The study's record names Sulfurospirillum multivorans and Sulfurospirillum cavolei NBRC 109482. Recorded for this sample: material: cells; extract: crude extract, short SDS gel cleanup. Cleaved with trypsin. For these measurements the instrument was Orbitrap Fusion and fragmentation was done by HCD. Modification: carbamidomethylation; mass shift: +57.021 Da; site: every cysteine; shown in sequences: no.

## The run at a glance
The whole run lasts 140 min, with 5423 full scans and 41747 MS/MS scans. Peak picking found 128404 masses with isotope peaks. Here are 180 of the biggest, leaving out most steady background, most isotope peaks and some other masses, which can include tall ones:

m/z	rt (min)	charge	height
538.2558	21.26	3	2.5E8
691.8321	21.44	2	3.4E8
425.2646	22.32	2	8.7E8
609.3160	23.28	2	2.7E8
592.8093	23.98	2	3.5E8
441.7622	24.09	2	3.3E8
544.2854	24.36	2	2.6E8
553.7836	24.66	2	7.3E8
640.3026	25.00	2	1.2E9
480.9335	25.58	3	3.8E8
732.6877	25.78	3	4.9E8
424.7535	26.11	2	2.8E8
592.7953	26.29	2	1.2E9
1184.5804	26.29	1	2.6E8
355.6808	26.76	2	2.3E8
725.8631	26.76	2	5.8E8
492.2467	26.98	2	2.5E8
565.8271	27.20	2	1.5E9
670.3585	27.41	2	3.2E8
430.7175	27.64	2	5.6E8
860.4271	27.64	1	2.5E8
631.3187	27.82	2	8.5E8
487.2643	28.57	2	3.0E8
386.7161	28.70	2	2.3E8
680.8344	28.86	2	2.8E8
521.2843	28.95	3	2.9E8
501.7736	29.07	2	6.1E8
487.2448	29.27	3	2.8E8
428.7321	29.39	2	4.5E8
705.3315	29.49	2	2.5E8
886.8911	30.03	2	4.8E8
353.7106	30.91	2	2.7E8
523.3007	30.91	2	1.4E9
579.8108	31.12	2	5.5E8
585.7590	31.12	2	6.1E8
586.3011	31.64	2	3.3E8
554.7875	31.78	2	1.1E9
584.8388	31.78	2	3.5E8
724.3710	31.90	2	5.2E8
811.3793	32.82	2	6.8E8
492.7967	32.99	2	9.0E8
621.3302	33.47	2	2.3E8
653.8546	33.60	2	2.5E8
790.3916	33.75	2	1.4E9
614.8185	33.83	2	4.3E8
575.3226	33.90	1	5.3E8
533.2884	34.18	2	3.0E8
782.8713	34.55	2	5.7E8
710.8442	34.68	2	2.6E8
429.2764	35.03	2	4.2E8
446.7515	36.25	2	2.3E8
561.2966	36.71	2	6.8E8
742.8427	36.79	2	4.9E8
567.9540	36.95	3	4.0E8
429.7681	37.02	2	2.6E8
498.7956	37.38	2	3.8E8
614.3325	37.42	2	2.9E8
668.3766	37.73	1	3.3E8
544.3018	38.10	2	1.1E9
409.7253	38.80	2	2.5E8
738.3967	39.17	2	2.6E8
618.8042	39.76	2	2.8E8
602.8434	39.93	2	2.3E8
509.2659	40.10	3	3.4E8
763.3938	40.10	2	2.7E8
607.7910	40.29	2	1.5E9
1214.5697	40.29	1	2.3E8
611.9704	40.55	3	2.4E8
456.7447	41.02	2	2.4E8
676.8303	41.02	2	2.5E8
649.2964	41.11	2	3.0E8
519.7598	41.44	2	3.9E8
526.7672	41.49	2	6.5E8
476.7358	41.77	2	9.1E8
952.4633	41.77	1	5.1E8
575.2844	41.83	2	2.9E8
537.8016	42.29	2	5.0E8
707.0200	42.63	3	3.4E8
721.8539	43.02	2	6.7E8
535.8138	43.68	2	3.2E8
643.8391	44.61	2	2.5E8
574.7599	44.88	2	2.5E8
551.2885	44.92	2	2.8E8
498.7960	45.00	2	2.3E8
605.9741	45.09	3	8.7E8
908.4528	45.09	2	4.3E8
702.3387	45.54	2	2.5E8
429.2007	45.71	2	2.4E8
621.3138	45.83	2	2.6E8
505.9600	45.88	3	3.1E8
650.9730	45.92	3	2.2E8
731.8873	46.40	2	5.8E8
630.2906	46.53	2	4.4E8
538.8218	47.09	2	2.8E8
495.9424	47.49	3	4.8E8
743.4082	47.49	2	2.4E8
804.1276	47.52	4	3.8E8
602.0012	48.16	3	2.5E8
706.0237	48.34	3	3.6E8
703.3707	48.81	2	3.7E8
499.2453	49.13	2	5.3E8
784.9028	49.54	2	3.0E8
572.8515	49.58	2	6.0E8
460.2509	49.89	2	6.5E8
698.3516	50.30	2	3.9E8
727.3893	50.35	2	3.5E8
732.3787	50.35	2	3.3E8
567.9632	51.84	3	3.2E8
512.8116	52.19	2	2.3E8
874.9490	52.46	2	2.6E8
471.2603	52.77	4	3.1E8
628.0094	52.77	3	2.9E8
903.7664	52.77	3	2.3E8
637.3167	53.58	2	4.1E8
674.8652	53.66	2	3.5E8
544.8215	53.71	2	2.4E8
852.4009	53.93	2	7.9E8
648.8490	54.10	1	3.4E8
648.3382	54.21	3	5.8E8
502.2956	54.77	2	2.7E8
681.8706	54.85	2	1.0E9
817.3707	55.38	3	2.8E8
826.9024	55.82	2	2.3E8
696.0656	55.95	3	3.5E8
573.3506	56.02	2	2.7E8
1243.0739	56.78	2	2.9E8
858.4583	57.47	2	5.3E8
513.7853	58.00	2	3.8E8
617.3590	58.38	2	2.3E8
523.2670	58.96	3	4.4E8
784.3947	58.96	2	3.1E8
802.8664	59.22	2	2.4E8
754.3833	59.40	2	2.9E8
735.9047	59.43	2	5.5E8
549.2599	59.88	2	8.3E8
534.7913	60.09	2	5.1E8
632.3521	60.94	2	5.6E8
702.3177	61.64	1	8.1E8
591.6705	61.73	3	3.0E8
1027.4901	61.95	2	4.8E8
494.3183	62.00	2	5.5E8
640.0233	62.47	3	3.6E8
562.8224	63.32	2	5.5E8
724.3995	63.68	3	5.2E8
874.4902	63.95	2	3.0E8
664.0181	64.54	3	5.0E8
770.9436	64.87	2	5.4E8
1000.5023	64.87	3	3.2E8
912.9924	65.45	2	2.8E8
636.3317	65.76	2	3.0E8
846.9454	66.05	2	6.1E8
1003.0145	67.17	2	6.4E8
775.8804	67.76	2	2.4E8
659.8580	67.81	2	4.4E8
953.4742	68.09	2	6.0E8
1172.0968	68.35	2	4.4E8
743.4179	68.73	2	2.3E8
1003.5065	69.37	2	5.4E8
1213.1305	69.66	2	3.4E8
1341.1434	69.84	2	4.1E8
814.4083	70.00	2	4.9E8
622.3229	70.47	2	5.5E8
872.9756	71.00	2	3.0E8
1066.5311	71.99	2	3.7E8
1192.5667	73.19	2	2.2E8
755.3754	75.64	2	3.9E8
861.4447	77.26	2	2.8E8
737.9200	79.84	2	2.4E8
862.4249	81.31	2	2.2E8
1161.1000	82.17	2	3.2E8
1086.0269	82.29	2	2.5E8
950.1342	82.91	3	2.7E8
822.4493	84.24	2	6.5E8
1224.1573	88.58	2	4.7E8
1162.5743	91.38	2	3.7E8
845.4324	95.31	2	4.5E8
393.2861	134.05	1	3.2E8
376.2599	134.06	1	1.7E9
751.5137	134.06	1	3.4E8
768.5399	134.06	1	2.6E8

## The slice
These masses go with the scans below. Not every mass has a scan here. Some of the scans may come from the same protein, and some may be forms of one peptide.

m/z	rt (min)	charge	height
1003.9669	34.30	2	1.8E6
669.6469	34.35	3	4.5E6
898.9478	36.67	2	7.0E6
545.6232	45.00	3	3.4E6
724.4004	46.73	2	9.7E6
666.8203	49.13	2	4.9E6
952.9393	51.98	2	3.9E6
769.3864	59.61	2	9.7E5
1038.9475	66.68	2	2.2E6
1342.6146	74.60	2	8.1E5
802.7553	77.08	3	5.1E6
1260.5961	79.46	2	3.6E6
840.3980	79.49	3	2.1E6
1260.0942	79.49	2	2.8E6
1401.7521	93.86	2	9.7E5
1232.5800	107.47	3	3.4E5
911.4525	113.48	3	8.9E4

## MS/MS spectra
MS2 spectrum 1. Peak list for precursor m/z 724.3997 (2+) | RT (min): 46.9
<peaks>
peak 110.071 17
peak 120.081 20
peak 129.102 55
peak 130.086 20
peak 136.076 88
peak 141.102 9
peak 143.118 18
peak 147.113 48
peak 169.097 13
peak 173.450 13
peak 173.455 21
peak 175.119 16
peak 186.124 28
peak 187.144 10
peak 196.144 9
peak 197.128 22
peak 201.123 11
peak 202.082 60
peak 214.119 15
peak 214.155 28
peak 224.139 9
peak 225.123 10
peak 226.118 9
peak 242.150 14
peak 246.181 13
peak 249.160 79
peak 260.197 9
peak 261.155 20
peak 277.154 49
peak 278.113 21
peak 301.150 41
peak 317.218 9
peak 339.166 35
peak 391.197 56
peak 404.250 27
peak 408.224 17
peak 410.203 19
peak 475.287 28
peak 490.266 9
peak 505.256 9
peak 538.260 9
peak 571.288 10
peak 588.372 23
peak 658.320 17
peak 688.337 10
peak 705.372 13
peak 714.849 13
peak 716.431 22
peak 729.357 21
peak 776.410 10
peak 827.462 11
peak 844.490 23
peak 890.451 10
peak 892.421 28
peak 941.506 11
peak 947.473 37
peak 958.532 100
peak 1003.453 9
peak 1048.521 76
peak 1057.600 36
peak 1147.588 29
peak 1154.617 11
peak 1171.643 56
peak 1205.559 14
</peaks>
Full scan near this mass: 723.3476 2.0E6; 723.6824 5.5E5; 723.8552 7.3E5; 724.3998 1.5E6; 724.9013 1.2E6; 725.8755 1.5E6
First choice: LYNVNQQLASGLK
ID confidence: 0.99
Protein: Flagellar hook-associated protein FlgL (flgL, A0AA86AN64)
Peak identities:
* 129.10 = y1-H2O
* 130.09 = y1-NH3
* 136.08 = imm. Y
* 147.11 = y1
* 186.12 = int. NV-CO
* 214.12 = int. NV
* 214.16 = int. QL-CO
* 242.15 = int. QL
* 249.16 = a2
* 260.20 = y2
* 277.15 = b2
* 278.11 = int. YN
* 317.22 = y3
* 391.20 = b3
* 404.25 = y4
* 475.29 = y5
* 490.27 = b4
* 588.37 = y6
* 716.43 = y7
* 827.46 = y8-NH3
* 844.49 = y8
* 941.51 = y9-NH3
* 958.53 = y9
* 1057.60 = y10
* 1154.62 = y11-NH3
* 1171.64 = y11

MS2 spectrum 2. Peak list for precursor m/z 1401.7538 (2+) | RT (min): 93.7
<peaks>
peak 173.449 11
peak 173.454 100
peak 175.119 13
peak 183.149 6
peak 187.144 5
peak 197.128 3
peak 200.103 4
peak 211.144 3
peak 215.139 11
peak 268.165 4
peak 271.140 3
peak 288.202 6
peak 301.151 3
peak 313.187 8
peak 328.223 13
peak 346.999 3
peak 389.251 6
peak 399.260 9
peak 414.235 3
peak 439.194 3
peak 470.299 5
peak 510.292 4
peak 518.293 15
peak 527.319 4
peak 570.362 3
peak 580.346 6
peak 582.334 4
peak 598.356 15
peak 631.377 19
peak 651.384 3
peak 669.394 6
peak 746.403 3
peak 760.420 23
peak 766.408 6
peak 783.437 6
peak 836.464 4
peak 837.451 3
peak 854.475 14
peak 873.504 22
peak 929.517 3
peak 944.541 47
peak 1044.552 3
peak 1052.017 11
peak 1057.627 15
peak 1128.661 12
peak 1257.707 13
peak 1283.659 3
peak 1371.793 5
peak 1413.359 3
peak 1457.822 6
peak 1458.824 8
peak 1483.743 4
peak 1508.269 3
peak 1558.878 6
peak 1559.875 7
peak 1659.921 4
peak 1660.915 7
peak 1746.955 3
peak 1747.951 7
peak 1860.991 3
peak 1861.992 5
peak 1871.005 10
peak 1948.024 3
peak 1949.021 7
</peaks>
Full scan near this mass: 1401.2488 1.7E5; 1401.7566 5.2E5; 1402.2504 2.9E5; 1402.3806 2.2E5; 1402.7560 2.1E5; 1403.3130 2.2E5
First choice: TLLAQAANASNSTTSLEAIALELETIR via the M+1 peak
ID confidence: 0.99
Protein: Flagellar hook-associated protein FlgL (flgL, A0AA86AN64)
Peak identities:
* 175.12 = y1
* 187.14 = a2
* 197.13 = b2-H2O
* 200.10 = int. AQ
* 215.14 = b2
* 271.14 = int. AQA
* 288.20 = y2
* 313.19 = int. LAQ
* 328.22 = b3
* 389.25 = y3
* 399.26 = b4
* 510.29 = b5-NH3
* 518.29 = y4
* 527.32 = b5
* 570.36 = a6
* 580.35 = b6-H2O
* 598.36 = b6
* 631.38 = y5
* 651.38 = b7-H2O
* 669.39 = b7
* 760.42 = y6
* 766.41 = b8-NH3
* 783.44 = b8
* 836.46 = b9-H2O
* 837.45 = b9-NH3
* 854.48 = b9
* 873.50 = y7
* 944.54 = y8
* 1057.63 = y9
* 1128.66 = y10
* 1257.71 = y11
* 1457.82 = y13
* 1458.82 = y13 isotope
* 1558.88 = y14
* 1559.88 = y14 isotope
* 1659.92 = y15
* 1660.92 = y15 isotope
* 1746.96 = y16
* 1747.95 = y16 isotope
* 1860.99 = y17
* 1861.99 = y17 isotope
* 1948.02 = y18
* 1949.02 = y18 isotope

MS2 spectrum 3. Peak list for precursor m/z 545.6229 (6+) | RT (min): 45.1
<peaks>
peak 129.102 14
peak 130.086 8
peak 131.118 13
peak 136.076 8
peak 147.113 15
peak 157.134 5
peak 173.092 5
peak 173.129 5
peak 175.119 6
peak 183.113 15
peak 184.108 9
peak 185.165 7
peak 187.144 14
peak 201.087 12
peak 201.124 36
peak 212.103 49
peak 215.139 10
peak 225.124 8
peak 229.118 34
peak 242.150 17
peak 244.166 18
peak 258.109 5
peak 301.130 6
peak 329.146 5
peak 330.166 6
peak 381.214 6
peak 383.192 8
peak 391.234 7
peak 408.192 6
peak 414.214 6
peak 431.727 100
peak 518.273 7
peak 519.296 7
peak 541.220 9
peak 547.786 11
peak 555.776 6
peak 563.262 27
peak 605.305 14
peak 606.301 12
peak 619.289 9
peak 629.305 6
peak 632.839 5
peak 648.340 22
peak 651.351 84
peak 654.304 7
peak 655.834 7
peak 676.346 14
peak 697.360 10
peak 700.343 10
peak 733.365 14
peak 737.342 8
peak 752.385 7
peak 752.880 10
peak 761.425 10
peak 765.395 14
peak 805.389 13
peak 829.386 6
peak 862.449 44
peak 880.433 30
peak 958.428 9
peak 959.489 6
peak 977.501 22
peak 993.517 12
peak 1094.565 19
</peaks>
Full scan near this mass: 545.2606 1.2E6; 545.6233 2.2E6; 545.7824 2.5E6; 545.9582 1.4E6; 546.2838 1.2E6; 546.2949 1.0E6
First choice: none found

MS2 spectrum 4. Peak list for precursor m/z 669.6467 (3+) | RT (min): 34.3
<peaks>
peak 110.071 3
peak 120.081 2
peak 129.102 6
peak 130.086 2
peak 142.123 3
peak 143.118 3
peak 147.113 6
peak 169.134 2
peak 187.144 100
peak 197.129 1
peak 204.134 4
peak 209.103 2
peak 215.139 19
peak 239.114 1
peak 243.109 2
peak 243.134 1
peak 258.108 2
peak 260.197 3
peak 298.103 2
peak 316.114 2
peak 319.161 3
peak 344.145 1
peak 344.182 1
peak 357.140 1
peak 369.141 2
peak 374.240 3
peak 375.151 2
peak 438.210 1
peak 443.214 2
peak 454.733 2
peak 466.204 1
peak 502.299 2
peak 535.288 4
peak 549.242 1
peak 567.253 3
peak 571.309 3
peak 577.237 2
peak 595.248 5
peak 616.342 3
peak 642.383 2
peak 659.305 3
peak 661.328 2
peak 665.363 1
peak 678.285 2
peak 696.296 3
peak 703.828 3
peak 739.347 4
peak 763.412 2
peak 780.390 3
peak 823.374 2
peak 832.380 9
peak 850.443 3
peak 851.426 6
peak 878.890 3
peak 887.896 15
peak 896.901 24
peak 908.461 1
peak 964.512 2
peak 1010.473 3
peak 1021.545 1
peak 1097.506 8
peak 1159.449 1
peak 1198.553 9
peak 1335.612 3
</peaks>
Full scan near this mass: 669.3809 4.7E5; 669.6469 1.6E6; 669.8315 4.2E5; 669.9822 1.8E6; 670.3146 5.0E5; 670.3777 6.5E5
First choice: TIEGEAAHTSCSFNQNIK
ID confidence: 0.99
Protein: Methyltransferase (SMUL_2098, A0AA86DYL3)
Peak identities:
* 110.07 = imm. H
* 120.08 = imm. F
* 129.10 = y1-H2O
* 130.09 = y1-NH3
* 147.11 = y1
* 187.14 = a2
* 197.13 = b2-H2O
* 209.10 = int. AH
* 215.14 = b2
* 239.11 = int. HT
* 243.11 = int. NQ
* 243.13 = int. IE
* 258.11 = int. GEA
* 260.20 = y2
* 298.10 = int. EGE-H2O
* 316.11 = int. EGE
* 344.18 = b3
* 374.24 = y3
* 502.30 = y4
* 616.34 = y5
* 659.31 = y11-H2O++
* 696.30 = b13++
* 703.83 = y12++
* 739.35 = y13++
* 763.41 = y6
* 823.37 = y15-H2O++
* 832.38 = y15++
* 850.44 = y7
* 887.90 = y16-H2O++
* 896.90 = y16++
* 1010.47 = y8
* 1097.51 = y9
* 1198.55 = y10
* 1335.61 = y11

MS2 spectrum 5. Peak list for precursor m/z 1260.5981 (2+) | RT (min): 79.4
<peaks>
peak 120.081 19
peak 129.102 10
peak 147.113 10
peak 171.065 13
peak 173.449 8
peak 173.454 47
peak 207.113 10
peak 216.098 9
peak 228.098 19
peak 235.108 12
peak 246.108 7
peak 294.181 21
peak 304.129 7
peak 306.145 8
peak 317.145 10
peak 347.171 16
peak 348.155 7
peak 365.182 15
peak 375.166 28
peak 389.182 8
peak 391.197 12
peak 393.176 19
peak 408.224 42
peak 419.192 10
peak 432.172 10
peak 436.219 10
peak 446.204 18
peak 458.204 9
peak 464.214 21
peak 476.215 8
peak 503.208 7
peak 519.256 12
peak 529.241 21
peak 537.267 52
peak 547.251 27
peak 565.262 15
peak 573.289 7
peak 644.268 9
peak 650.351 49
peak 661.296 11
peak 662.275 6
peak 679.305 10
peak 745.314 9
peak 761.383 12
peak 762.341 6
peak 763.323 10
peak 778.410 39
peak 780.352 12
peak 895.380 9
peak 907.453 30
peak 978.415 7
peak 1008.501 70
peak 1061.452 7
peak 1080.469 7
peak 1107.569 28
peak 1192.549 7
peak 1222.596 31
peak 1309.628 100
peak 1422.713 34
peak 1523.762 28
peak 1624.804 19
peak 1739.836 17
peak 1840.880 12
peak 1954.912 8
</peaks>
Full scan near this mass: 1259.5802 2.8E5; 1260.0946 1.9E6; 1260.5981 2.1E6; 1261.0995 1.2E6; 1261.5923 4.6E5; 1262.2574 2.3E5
First choice: ASSFATNTDTTLSDVTEQLENFK via the M+1 peak
ID confidence: 0.99
Protein: Flagellar hook-associated protein FlgL (flgL, A0AA86AN64)
Peak identities:
* 120.08 = imm. F
* 129.10 = y1-H2O
* 147.11 = y1
* 207.11 = int. SF-CO
* 216.10 = int. TN
* 228.10 = b3-H2O
* 235.11 = int. SF
* 246.11 = b3
* 294.18 = y2
* 306.15 = int. SFA
* 317.15 = int. TNT
* 365.18 = a4
* 375.17 = b4-H2O
* 391.20 = y3-NH3
* 393.18 = b4
* 408.22 = y3
* 432.17 = int. TNTD
* 436.22 = a5
* 446.20 = b5-H2O
* 464.21 = b5
* 519.26 = y4-H2O
* 537.27 = y4
* 547.25 = b6-H2O
* 565.26 = b6
* 650.35 = y5
* 661.30 = b7-H2O
* 662.28 = b7-NH3
* 679.31 = b7
* 761.38 = y6-NH3
* 762.34 = b8-H2O
* 763.32 = b8-NH3
* 778.41 = y6
* 780.35 = b8
* 895.38 = b9
* 907.45 = y7
* 978.42 = b10-H2O
* 1008.50 = y8
* 1107.57 = y9
* 1192.55 = b12-H2O
* 1222.60 = y10
* 1309.63 = y11
* 1422.71 = y12
* 1523.76 = y13
* 1624.80 = y14
* 1739.84 = y15
* 1840.88 = y16
* 1954.91 = y17

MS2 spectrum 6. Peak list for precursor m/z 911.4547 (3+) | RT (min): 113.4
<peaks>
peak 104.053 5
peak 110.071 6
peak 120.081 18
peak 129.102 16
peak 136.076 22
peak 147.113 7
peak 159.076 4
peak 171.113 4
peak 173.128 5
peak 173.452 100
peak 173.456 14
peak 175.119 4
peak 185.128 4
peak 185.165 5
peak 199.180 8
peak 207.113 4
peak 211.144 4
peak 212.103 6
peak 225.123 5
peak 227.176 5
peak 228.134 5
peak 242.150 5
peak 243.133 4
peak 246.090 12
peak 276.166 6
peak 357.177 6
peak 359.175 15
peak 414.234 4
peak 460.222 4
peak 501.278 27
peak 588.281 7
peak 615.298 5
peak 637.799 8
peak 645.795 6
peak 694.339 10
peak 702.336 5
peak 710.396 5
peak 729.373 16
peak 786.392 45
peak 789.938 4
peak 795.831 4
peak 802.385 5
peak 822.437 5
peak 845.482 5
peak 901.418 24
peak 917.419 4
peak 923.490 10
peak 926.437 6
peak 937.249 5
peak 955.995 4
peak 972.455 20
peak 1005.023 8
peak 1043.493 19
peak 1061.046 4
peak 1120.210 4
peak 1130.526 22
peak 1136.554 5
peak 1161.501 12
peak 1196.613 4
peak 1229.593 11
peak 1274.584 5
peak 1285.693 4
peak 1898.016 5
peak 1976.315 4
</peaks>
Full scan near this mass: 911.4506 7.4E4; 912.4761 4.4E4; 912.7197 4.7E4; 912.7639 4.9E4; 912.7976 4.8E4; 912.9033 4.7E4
First choice: no reliable match

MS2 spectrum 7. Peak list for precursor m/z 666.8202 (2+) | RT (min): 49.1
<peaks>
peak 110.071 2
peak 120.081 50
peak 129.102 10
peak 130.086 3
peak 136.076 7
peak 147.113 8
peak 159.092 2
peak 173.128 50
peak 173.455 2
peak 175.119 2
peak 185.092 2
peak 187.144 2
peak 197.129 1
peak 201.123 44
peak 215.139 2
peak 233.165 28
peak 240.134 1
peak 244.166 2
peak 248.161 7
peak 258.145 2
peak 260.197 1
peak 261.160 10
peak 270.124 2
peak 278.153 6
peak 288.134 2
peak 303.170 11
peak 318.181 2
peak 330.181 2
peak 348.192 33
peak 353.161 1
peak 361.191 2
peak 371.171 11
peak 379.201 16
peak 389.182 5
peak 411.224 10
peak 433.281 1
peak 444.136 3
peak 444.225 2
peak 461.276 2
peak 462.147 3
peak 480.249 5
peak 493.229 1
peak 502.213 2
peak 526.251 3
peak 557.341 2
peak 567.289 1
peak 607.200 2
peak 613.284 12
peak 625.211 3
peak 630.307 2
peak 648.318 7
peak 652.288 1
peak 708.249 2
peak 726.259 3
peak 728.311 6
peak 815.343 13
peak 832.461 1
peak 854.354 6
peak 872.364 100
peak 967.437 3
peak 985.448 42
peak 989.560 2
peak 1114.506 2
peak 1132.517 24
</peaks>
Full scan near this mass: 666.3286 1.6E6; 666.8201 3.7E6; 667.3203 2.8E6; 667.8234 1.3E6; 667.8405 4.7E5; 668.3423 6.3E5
First choice: SLFLGSDSDYTK
ID confidence: 0.99
Protein: Flagellar hook-associated protein FlgL (flgL, A0AA86AN64)
Peak identities:
* 120.08 = imm. F
* 129.10 = y1-H2O
* 130.09 = y1-NH3
* 136.08 = imm. Y
* 147.11 = y1
* 173.13 = a2
* 201.12 = b2
* 233.17 = int. LF-CO
* 240.13 = int. LGS-H2O
* 248.16 = y2
* 258.15 = int. LGS
* 261.16 = int. LF
* 318.18 = int. FLG
* 330.18 = b3-H2O
* 348.19 = b3
* 411.22 = y3
* 433.28 = a4
* 461.28 = b4
* 493.23 = y9++
* 526.25 = y4
* 613.28 = y5
* 728.31 = y6
* 815.34 = y7
* 854.35 = y8-H2O
* 872.36 = y8
* 967.44 = y9-H2O
* 985.45 = y9
* 1114.51 = y10-H2O
* 1132.52 = y10

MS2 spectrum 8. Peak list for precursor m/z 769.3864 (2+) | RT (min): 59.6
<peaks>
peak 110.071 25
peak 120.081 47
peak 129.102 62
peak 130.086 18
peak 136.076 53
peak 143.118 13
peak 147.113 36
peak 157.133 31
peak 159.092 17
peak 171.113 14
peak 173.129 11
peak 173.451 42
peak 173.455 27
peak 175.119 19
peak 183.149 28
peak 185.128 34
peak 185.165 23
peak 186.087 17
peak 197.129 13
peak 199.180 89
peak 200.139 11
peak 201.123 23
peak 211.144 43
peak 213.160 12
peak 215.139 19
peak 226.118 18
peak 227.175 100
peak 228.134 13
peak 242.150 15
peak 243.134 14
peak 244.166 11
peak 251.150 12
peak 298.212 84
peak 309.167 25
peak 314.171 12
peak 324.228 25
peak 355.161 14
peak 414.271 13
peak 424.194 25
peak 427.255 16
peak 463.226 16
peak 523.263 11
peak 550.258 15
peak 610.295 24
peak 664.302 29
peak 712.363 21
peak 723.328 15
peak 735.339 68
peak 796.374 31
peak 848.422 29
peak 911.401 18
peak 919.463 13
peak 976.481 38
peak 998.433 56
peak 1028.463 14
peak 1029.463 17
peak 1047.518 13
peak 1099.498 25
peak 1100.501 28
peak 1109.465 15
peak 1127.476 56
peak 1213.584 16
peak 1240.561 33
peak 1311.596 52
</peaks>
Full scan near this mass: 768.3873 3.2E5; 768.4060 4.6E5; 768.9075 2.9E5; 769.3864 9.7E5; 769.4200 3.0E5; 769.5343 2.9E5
First choice: no reliable match

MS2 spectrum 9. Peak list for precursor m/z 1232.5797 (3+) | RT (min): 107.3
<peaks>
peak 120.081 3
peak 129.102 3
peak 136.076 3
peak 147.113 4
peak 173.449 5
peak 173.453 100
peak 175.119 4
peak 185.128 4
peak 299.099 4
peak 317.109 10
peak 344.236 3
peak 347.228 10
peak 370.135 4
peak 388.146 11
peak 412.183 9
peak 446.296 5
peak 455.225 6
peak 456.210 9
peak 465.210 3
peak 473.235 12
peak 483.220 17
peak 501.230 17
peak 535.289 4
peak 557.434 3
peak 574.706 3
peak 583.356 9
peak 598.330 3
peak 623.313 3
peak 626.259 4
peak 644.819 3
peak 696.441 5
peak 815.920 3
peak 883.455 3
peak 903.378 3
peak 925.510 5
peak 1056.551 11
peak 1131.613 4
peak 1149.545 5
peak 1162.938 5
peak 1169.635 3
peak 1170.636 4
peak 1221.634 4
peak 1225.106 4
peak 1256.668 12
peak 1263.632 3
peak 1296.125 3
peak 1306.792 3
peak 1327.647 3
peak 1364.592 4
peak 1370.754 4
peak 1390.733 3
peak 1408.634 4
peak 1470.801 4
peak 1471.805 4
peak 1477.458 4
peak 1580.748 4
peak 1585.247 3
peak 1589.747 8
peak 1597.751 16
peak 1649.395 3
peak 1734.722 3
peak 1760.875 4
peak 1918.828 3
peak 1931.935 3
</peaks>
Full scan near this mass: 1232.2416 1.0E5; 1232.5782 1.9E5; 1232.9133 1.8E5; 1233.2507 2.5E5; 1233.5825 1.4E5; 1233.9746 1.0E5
First choice: GSGDALPFDNNQFECVLAECTLSLMNDLHVSLK via the M+1 peak
ID confidence: 0.90
Protein: Methyltransferase (SMUL_2098, A0AA86DYL3)
Peak identities:
* 120.08 = imm. F
* 129.10 = y1-H2O
* 147.11 = y1
* 299.10 = b4-H2O
* 317.11 = b4
* 347.23 = y3
* 370.14 = b5-H2O
* 388.15 = b5
* 446.30 = y4
* 473.24 = a6
* 483.22 = b6-H2O
* 501.23 = b6
* 583.36 = y5
* 696.44 = y6
* 815.92 = y14++
* 925.51 = y8
* 1056.55 = y9
* 1169.64 = y10
* 1170.64 = y10 isotope
* 1256.67 = y11
* 1470.80 = y13
* 1471.81 = y13 isotope
* 1597.75 = y27++
* 1734.72 = b16-NH3
* 1918.83 = b18-NH3

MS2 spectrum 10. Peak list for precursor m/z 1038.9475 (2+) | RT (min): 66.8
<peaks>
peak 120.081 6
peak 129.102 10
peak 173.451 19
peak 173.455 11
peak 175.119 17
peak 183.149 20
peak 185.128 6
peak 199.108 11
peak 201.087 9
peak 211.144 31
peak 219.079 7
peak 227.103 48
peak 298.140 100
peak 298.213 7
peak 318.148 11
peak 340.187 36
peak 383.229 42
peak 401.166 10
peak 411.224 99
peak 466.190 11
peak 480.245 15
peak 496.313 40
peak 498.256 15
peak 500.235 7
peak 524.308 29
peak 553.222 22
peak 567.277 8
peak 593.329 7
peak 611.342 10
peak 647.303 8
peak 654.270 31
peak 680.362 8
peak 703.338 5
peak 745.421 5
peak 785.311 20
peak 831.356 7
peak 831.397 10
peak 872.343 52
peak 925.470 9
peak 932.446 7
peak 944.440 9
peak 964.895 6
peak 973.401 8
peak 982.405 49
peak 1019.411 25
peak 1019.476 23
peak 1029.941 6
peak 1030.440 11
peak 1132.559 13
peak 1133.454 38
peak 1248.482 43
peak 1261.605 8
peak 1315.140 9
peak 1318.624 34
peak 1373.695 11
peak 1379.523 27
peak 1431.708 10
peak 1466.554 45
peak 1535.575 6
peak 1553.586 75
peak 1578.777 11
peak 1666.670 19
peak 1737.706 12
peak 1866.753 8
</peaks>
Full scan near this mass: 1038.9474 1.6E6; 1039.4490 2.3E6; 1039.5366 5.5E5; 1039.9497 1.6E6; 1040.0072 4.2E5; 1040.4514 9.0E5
First choice: IPEALSSMDNFSMTSCMR
ID confidence: 0.99
Protein: Methyltransferase (SMUL_2098, A0AA86DYL3)
Peak identities:
* 120.08 = imm. F
* 175.12 = y1
* 183.15 = a2
* 185.13 = int. AL
* 199.11 = int. PE-CO
* 201.09 = int. EA
* 211.14 = b2
* 219.08 = int. SM
* 227.10 = int. PE
* 298.14 = int. PEA
* 340.19 = b3
* 383.23 = a4
* 411.22 = b4
* 466.19 = y3
* 496.31 = a5
* 498.26 = int. PEALS
* 524.31 = b5
* 553.22 = y4
* 593.33 = b6-H2O
* 611.34 = b6
* 654.27 = y5
* 680.36 = b7-H2O
* 785.31 = y6
* 872.34 = y7
* 944.44 = b9
* 973.40 = y17-H2O++
* 982.41 = y17++
* 1019.41 = y8
* 1029.94 = precursor-H2O++
* 1030.44 = precursor-NH3++
* 1133.45 = y9
* 1248.48 = y10
* 1379.52 = y11
* 1466.55 = y12
* 1535.58 = y13-H2O
* 1553.59 = y13
* 1666.67 = y14
* 1737.71 = y15
* 1866.75 = y16

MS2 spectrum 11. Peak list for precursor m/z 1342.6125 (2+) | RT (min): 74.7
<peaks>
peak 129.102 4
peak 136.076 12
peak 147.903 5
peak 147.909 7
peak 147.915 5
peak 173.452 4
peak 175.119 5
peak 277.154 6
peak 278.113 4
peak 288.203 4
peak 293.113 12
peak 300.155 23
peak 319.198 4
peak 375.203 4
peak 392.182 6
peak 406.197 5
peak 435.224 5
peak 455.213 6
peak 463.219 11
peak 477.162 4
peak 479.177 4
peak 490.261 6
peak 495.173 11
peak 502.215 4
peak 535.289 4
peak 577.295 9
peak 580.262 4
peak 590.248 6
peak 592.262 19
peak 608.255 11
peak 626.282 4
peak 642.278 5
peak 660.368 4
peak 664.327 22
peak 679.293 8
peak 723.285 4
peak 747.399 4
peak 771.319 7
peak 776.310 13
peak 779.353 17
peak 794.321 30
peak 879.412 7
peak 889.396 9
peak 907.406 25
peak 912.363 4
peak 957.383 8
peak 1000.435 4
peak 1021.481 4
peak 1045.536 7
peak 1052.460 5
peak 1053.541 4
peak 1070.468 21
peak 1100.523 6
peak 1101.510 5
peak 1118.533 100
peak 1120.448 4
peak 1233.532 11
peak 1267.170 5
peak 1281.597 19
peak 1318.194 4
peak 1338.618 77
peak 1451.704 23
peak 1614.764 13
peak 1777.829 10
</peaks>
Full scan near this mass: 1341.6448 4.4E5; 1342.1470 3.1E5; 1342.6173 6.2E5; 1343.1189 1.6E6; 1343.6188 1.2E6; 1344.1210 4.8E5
First choice: ADIYESDIYYIGYPLEDSSGNTAK
ID confidence: 0.99
Protein: Flagellar hook-associated protein FlgL (flgL, A0AA86AN64)
Peak identities:
* 129.10 = y1-H2O
* 136.08 = imm. Y
* 277.15 = int. IY
* 293.11 = int. YE
* 300.16 = b3
* 319.20 = y3
* 392.18 = int. DIY
* 406.20 = int. IYE
* 435.22 = a4
* 455.21 = int. PLED
* 463.22 = b4
* 490.26 = y5
* 495.17 = int. YESD
* 577.30 = y6
* 592.26 = b5
* 664.33 = y7
* 679.29 = b6
* 776.31 = b7-H2O
* 779.35 = y8
* 794.32 = b7
* 879.41 = a8
* 889.40 = b8-H2O
* 907.41 = b8
* 1021.48 = y10
* 1052.46 = b9-H2O
* 1070.47 = b9
* 1100.52 = y11-H2O
* 1101.51 = y11-NH3
* 1118.53 = y11
* 1233.53 = b10
* 1281.60 = y12
* 1338.62 = y13
* 1451.70 = y14
* 1614.76 = y15
* 1777.83 = y16

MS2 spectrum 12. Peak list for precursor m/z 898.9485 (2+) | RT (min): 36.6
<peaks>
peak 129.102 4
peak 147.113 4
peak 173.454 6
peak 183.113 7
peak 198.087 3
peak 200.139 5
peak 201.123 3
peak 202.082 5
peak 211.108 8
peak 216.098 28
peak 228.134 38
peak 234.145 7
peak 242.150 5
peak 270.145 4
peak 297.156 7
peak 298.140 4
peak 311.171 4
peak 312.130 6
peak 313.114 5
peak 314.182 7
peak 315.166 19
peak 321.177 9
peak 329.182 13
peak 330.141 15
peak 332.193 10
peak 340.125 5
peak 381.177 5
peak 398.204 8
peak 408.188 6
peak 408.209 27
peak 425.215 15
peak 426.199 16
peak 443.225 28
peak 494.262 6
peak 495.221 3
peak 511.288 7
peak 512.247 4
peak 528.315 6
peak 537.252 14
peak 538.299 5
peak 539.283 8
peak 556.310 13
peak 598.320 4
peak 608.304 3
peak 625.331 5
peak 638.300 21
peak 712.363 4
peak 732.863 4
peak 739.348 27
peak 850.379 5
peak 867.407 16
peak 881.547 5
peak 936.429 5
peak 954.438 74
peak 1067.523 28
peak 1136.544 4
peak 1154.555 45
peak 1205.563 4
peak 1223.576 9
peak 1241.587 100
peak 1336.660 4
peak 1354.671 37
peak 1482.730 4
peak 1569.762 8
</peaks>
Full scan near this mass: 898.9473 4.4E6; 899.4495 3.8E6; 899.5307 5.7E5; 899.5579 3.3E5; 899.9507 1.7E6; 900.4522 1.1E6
First choice: LNSQLSSLSQTTESSSK
ID confidence: 0.99
Protein: Flagellar hook-associated protein FlgL (flgL, A0AA86AN64)
Peak identities:
* 129.10 = y1-H2O
* 147.11 = y1
* 183.11 = int. LS-H2O
* 198.09 = int. SQ-H2O
* 200.14 = a2
* 201.12 = int. LS
* 202.08 = int. NS
* 211.11 = b2-NH3
* 216.10 = int. SQ
* 228.13 = b2
* 234.15 = y2
* 242.15 = int. QL
* 297.16 = b3-H2O
* 298.14 = b3-NH3
* 311.17 = int. SQL-H2O
* 312.13 = int. NSQ-H2O
* 315.17 = b3
* 321.18 = y3
* 329.18 = int. SQL
* 330.14 = int. NSQ
* 408.21 = y4
* 425.22 = b4-H2O
* 426.20 = b4-NH3
* 443.23 = b4
* 528.32 = a5
* 537.25 = y5
* 538.30 = b5-H2O
* 539.28 = b5-NH3
* 556.31 = b5
* 625.33 = b6-H2O
* 638.30 = y6
* 712.36 = b7-H2O
* 732.86 = y14-H2O++
* 739.35 = y7
* 850.38 = y8-NH3
* 867.41 = y8
* 936.43 = y9-H2O
* 954.44 = y9
* 1067.52 = y10
* 1136.54 = y11-H2O
* 1154.56 = y11
* 1223.58 = y12-H2O
* 1241.59 = y12
* 1336.66 = y13-H2O
* 1354.67 = y13
* 1482.73 = y14
* 1569.76 = y15

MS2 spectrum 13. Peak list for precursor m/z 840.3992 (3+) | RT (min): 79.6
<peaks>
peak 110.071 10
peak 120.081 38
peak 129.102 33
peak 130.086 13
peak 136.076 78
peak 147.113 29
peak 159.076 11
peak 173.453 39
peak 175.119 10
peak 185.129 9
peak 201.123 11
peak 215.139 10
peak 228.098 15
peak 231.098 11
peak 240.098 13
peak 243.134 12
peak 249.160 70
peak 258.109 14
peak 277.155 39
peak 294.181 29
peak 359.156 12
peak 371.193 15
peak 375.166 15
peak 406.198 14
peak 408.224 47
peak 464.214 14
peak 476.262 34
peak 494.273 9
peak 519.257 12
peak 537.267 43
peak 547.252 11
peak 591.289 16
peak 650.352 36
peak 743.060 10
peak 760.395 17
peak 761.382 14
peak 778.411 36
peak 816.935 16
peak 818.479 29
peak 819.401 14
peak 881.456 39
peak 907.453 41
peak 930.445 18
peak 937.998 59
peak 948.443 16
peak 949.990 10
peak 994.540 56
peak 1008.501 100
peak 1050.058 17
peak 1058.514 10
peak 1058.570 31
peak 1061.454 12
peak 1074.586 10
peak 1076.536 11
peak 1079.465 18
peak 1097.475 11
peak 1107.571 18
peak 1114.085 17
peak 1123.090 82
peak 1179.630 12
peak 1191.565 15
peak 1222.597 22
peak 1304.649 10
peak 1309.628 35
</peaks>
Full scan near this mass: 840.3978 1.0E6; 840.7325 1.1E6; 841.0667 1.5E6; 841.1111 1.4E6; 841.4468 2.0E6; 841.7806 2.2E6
First choice: ASSFATNTDTTLSDVTEQLENFK
ID confidence: 0.99
Protein: Flagellar hook-associated protein FlgL (flgL, A0AA86AN64)
Peak identities:
* 120.08 = imm. F
* 129.10 = y1-H2O
* 130.09 = y1-NH3
* 147.11 = y1
* 159.08 = b2
* 201.12 = int. LS
* 215.14 = int. TL
* 228.10 = b3-H2O
* 231.10 = int. TE
* 240.10 = int. EQ-H2O
* 243.13 = int. LE
* 258.11 = int. EQ
* 277.16 = y2-NH3
* 294.18 = y2
* 359.16 = int. TEQ
* 371.19 = int. EQL
* 375.17 = b4-H2O
* 408.22 = y3
* 464.21 = b5
* 519.26 = y4-H2O
* 537.27 = y4
* 547.25 = b6-H2O
* 650.35 = y5
* 760.40 = y6-H2O
* 761.38 = y6-NH3
* 778.41 = y6
* 907.45 = y7
* 1008.50 = y8
* 1079.47 = b11-H2O
* 1097.48 = b11
* 1107.57 = y9
* 1222.60 = y10
* 1309.63 = y11
Probably co-isolated: YLEQLIELSKLDKEIDDFGPR, charge 3, m/z 841.11; its peaks: y1 175.12, b3 406.20, y4 476.26, y5 591.29, y7 819.40, y8 948.44, y9 1076.54, y10 1191.57, y11 1304.65

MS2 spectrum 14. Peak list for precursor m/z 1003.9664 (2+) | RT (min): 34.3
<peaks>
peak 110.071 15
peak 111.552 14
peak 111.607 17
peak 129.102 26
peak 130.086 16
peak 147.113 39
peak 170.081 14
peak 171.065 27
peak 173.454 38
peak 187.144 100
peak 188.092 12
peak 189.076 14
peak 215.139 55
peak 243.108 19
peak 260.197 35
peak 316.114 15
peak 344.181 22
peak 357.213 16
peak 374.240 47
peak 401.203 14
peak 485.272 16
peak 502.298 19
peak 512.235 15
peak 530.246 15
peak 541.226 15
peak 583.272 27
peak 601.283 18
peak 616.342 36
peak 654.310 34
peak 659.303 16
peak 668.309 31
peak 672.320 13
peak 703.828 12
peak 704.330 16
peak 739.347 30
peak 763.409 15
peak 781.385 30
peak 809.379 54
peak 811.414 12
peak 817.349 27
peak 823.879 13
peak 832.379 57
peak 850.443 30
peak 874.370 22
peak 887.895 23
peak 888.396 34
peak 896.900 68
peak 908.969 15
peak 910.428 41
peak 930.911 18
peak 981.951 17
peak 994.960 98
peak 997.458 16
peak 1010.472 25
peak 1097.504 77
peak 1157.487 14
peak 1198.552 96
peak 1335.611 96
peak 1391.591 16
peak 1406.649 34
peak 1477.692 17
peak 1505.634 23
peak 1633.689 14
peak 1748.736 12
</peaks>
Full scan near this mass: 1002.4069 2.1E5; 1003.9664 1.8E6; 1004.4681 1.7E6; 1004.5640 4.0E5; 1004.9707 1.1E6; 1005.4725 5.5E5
Same neutral mass as scan 4, at another charge and at about the same time. The peaks in common include that scan's y8, y9, y10, y11, y12++, y13++, y15++ and y16++.
First choice: TIEGEAAHTSCSFNQNIK
ID confidence: 0.99
Protein: Methyltransferase (SMUL_2098, A0AA86DYL3)
Peak identities:
* 110.07 = imm. H
* 129.10 = y1-H2O
* 130.09 = y1-NH3
* 147.11 = y1
* 187.14 = a2
* 215.14 = b2
* 243.11 = int. NQ
* 260.20 = y2
* 316.11 = int. EGE
* 344.18 = b3
* 357.21 = y3-NH3
* 374.24 = y3
* 401.20 = b4
* 485.27 = y4-NH3
* 502.30 = y4
* 512.24 = b5-H2O
* 530.25 = b5
* 583.27 = b6-H2O
* 601.28 = b6
* 616.34 = y5
* 654.31 = b7-H2O
* 659.30 = y11-H2O++
* 668.31 = y11++
* 672.32 = b7
* 703.83 = y12++
* 704.33 = y12++ isotope
* 739.35 = y13++
* 763.41 = y6
* 781.39 = a8
* 809.38 = b8
* 817.35 = b15++
* 832.38 = y15++
* 850.44 = y7
* 874.37 = b16++
* 887.90 = y16-H2O++
* 888.40 = y16-H2O++ isotope
* 896.90 = y16++
* 910.43 = b9
* 930.91 = b17++
* 994.96 = precursor-H2O++
* 997.46 = b10
* 1010.47 = y8
* 1097.50 = y9
* 1157.49 = b11
* 1198.55 = y10
* 1335.61 = y11
* 1391.59 = b13
* 1406.65 = y12
* 1477.69 = y13
* 1505.63 = b14
* 1633.69 = b15

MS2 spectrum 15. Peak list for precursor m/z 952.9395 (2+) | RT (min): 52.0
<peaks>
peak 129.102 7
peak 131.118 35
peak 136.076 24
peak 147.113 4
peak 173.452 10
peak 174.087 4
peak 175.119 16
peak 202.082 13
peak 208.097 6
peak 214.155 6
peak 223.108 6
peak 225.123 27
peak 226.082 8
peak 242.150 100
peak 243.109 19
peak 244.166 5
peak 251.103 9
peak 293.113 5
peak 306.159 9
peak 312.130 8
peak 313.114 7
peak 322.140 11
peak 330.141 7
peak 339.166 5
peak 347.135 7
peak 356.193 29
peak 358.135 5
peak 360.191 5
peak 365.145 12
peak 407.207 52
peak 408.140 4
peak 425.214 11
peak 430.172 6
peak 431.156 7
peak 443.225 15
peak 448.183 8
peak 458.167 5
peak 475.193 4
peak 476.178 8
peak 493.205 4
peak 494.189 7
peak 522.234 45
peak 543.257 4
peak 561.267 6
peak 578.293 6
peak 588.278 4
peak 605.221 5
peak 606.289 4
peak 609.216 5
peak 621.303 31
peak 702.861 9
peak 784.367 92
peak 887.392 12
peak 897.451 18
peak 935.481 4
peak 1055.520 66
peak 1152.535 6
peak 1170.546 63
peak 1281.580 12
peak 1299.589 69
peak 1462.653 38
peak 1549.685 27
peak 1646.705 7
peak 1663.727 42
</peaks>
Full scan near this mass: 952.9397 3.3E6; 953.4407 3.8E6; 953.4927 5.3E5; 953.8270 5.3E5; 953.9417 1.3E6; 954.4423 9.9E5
First choice: IQNSYEDTGIYVDTMR
ID confidence: 0.99
Protein: Flagellar hook-associated protein FlgL (flgL, A0AA86AN64)
Peak identities:
* 136.08 = imm. Y
* 174.09 = int. NS-CO
* 175.12 = y1
* 202.08 = int. NS
* 214.16 = a2
* 223.11 = int. SY-CO
* 225.12 = b2-NH3
* 242.15 = b2
* 243.11 = int. QN
* 251.10 = int. SY
* 293.11 = int. YE
* 306.16 = y2
* 312.13 = int. QNS-H2O
* 330.14 = int. QNS
* 339.17 = b3-NH3
* 347.14 = int. NSY-H2O
* 356.19 = b3
* 365.15 = int. NSY
* 407.21 = y3
* 408.14 = int. YED
* 425.21 = b4-H2O
* 443.23 = b4
* 493.21 = int. QNSY
* 494.19 = int. NSYE
* 522.23 = y4
* 578.29 = a5
* 588.28 = b5-H2O
* 606.29 = b5
* 621.30 = y5
* 784.37 = y6
* 887.39 = y15-H2O++
* 897.45 = y7
* 1055.52 = y9
* 1152.54 = y10-H2O
* 1170.55 = y10
* 1281.58 = y11-H2O
* 1299.59 = y11
* 1462.65 = y12
* 1549.69 = y13
* 1646.71 = y14-NH3
* 1663.73 = y14

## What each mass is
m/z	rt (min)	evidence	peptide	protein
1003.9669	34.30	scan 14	TIEGEAAHTSCSFNQNIK	Methyltransferase (A0AA86DYL3)
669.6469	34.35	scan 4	TIEGEAAHTSCSFNQNIK	Methyltransferase (A0AA86DYL3)
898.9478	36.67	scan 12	LNSQLSSLSQTTESSSK	flgL
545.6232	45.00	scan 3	unassigned	-
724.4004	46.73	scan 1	LYNVNQQLASGLK	flgL
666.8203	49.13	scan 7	SLFLGSDSDYTK	flgL
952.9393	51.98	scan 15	IQNSYEDTGIYVDTMR	flgL
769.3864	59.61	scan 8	unassigned	-
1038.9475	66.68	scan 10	IPEALSSMDNFSMTSCMR	Methyltransferase (A0AA86DYL3)
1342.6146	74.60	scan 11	ADIYESDIYYIGYPLEDSSGNTAK	flgL
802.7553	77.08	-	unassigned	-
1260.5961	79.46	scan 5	ASSFATNTDTTLSDVTEQLENFK via the M+1 peak	flgL
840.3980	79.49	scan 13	ASSFATNTDTTLSDVTEQLENFK	flgL
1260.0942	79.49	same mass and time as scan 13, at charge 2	ASSFATNTDTTLSDVTEQLENFK	flgL
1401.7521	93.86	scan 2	TLLAQAANASNSTTSLEAIALELETIR via the M+1 peak	flgL
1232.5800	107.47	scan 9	GSGDALPFDNNQFECVLAECTLSLMNDLHVSLK via the M+1 peak	Methyltransferase (A0AA86DYL3)
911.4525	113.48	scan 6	unassigned	-

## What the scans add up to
- Scans 1, 2, 5, 7, 11, 12, 13 and 15: 7 peptides of Flagellar hook-associated protein FlgL (flgL, A0AA86AN64). These scans cover residues 27-122, 180-191 and 372-395 of its 803 residues.
- Scans 4, 9, 10 and 14: 3 peptides of Methyltransferase (SMUL_2098, A0AA86DYL3). These scans cover residues 87-119, 140-157 and 207-224 of its 243 residues.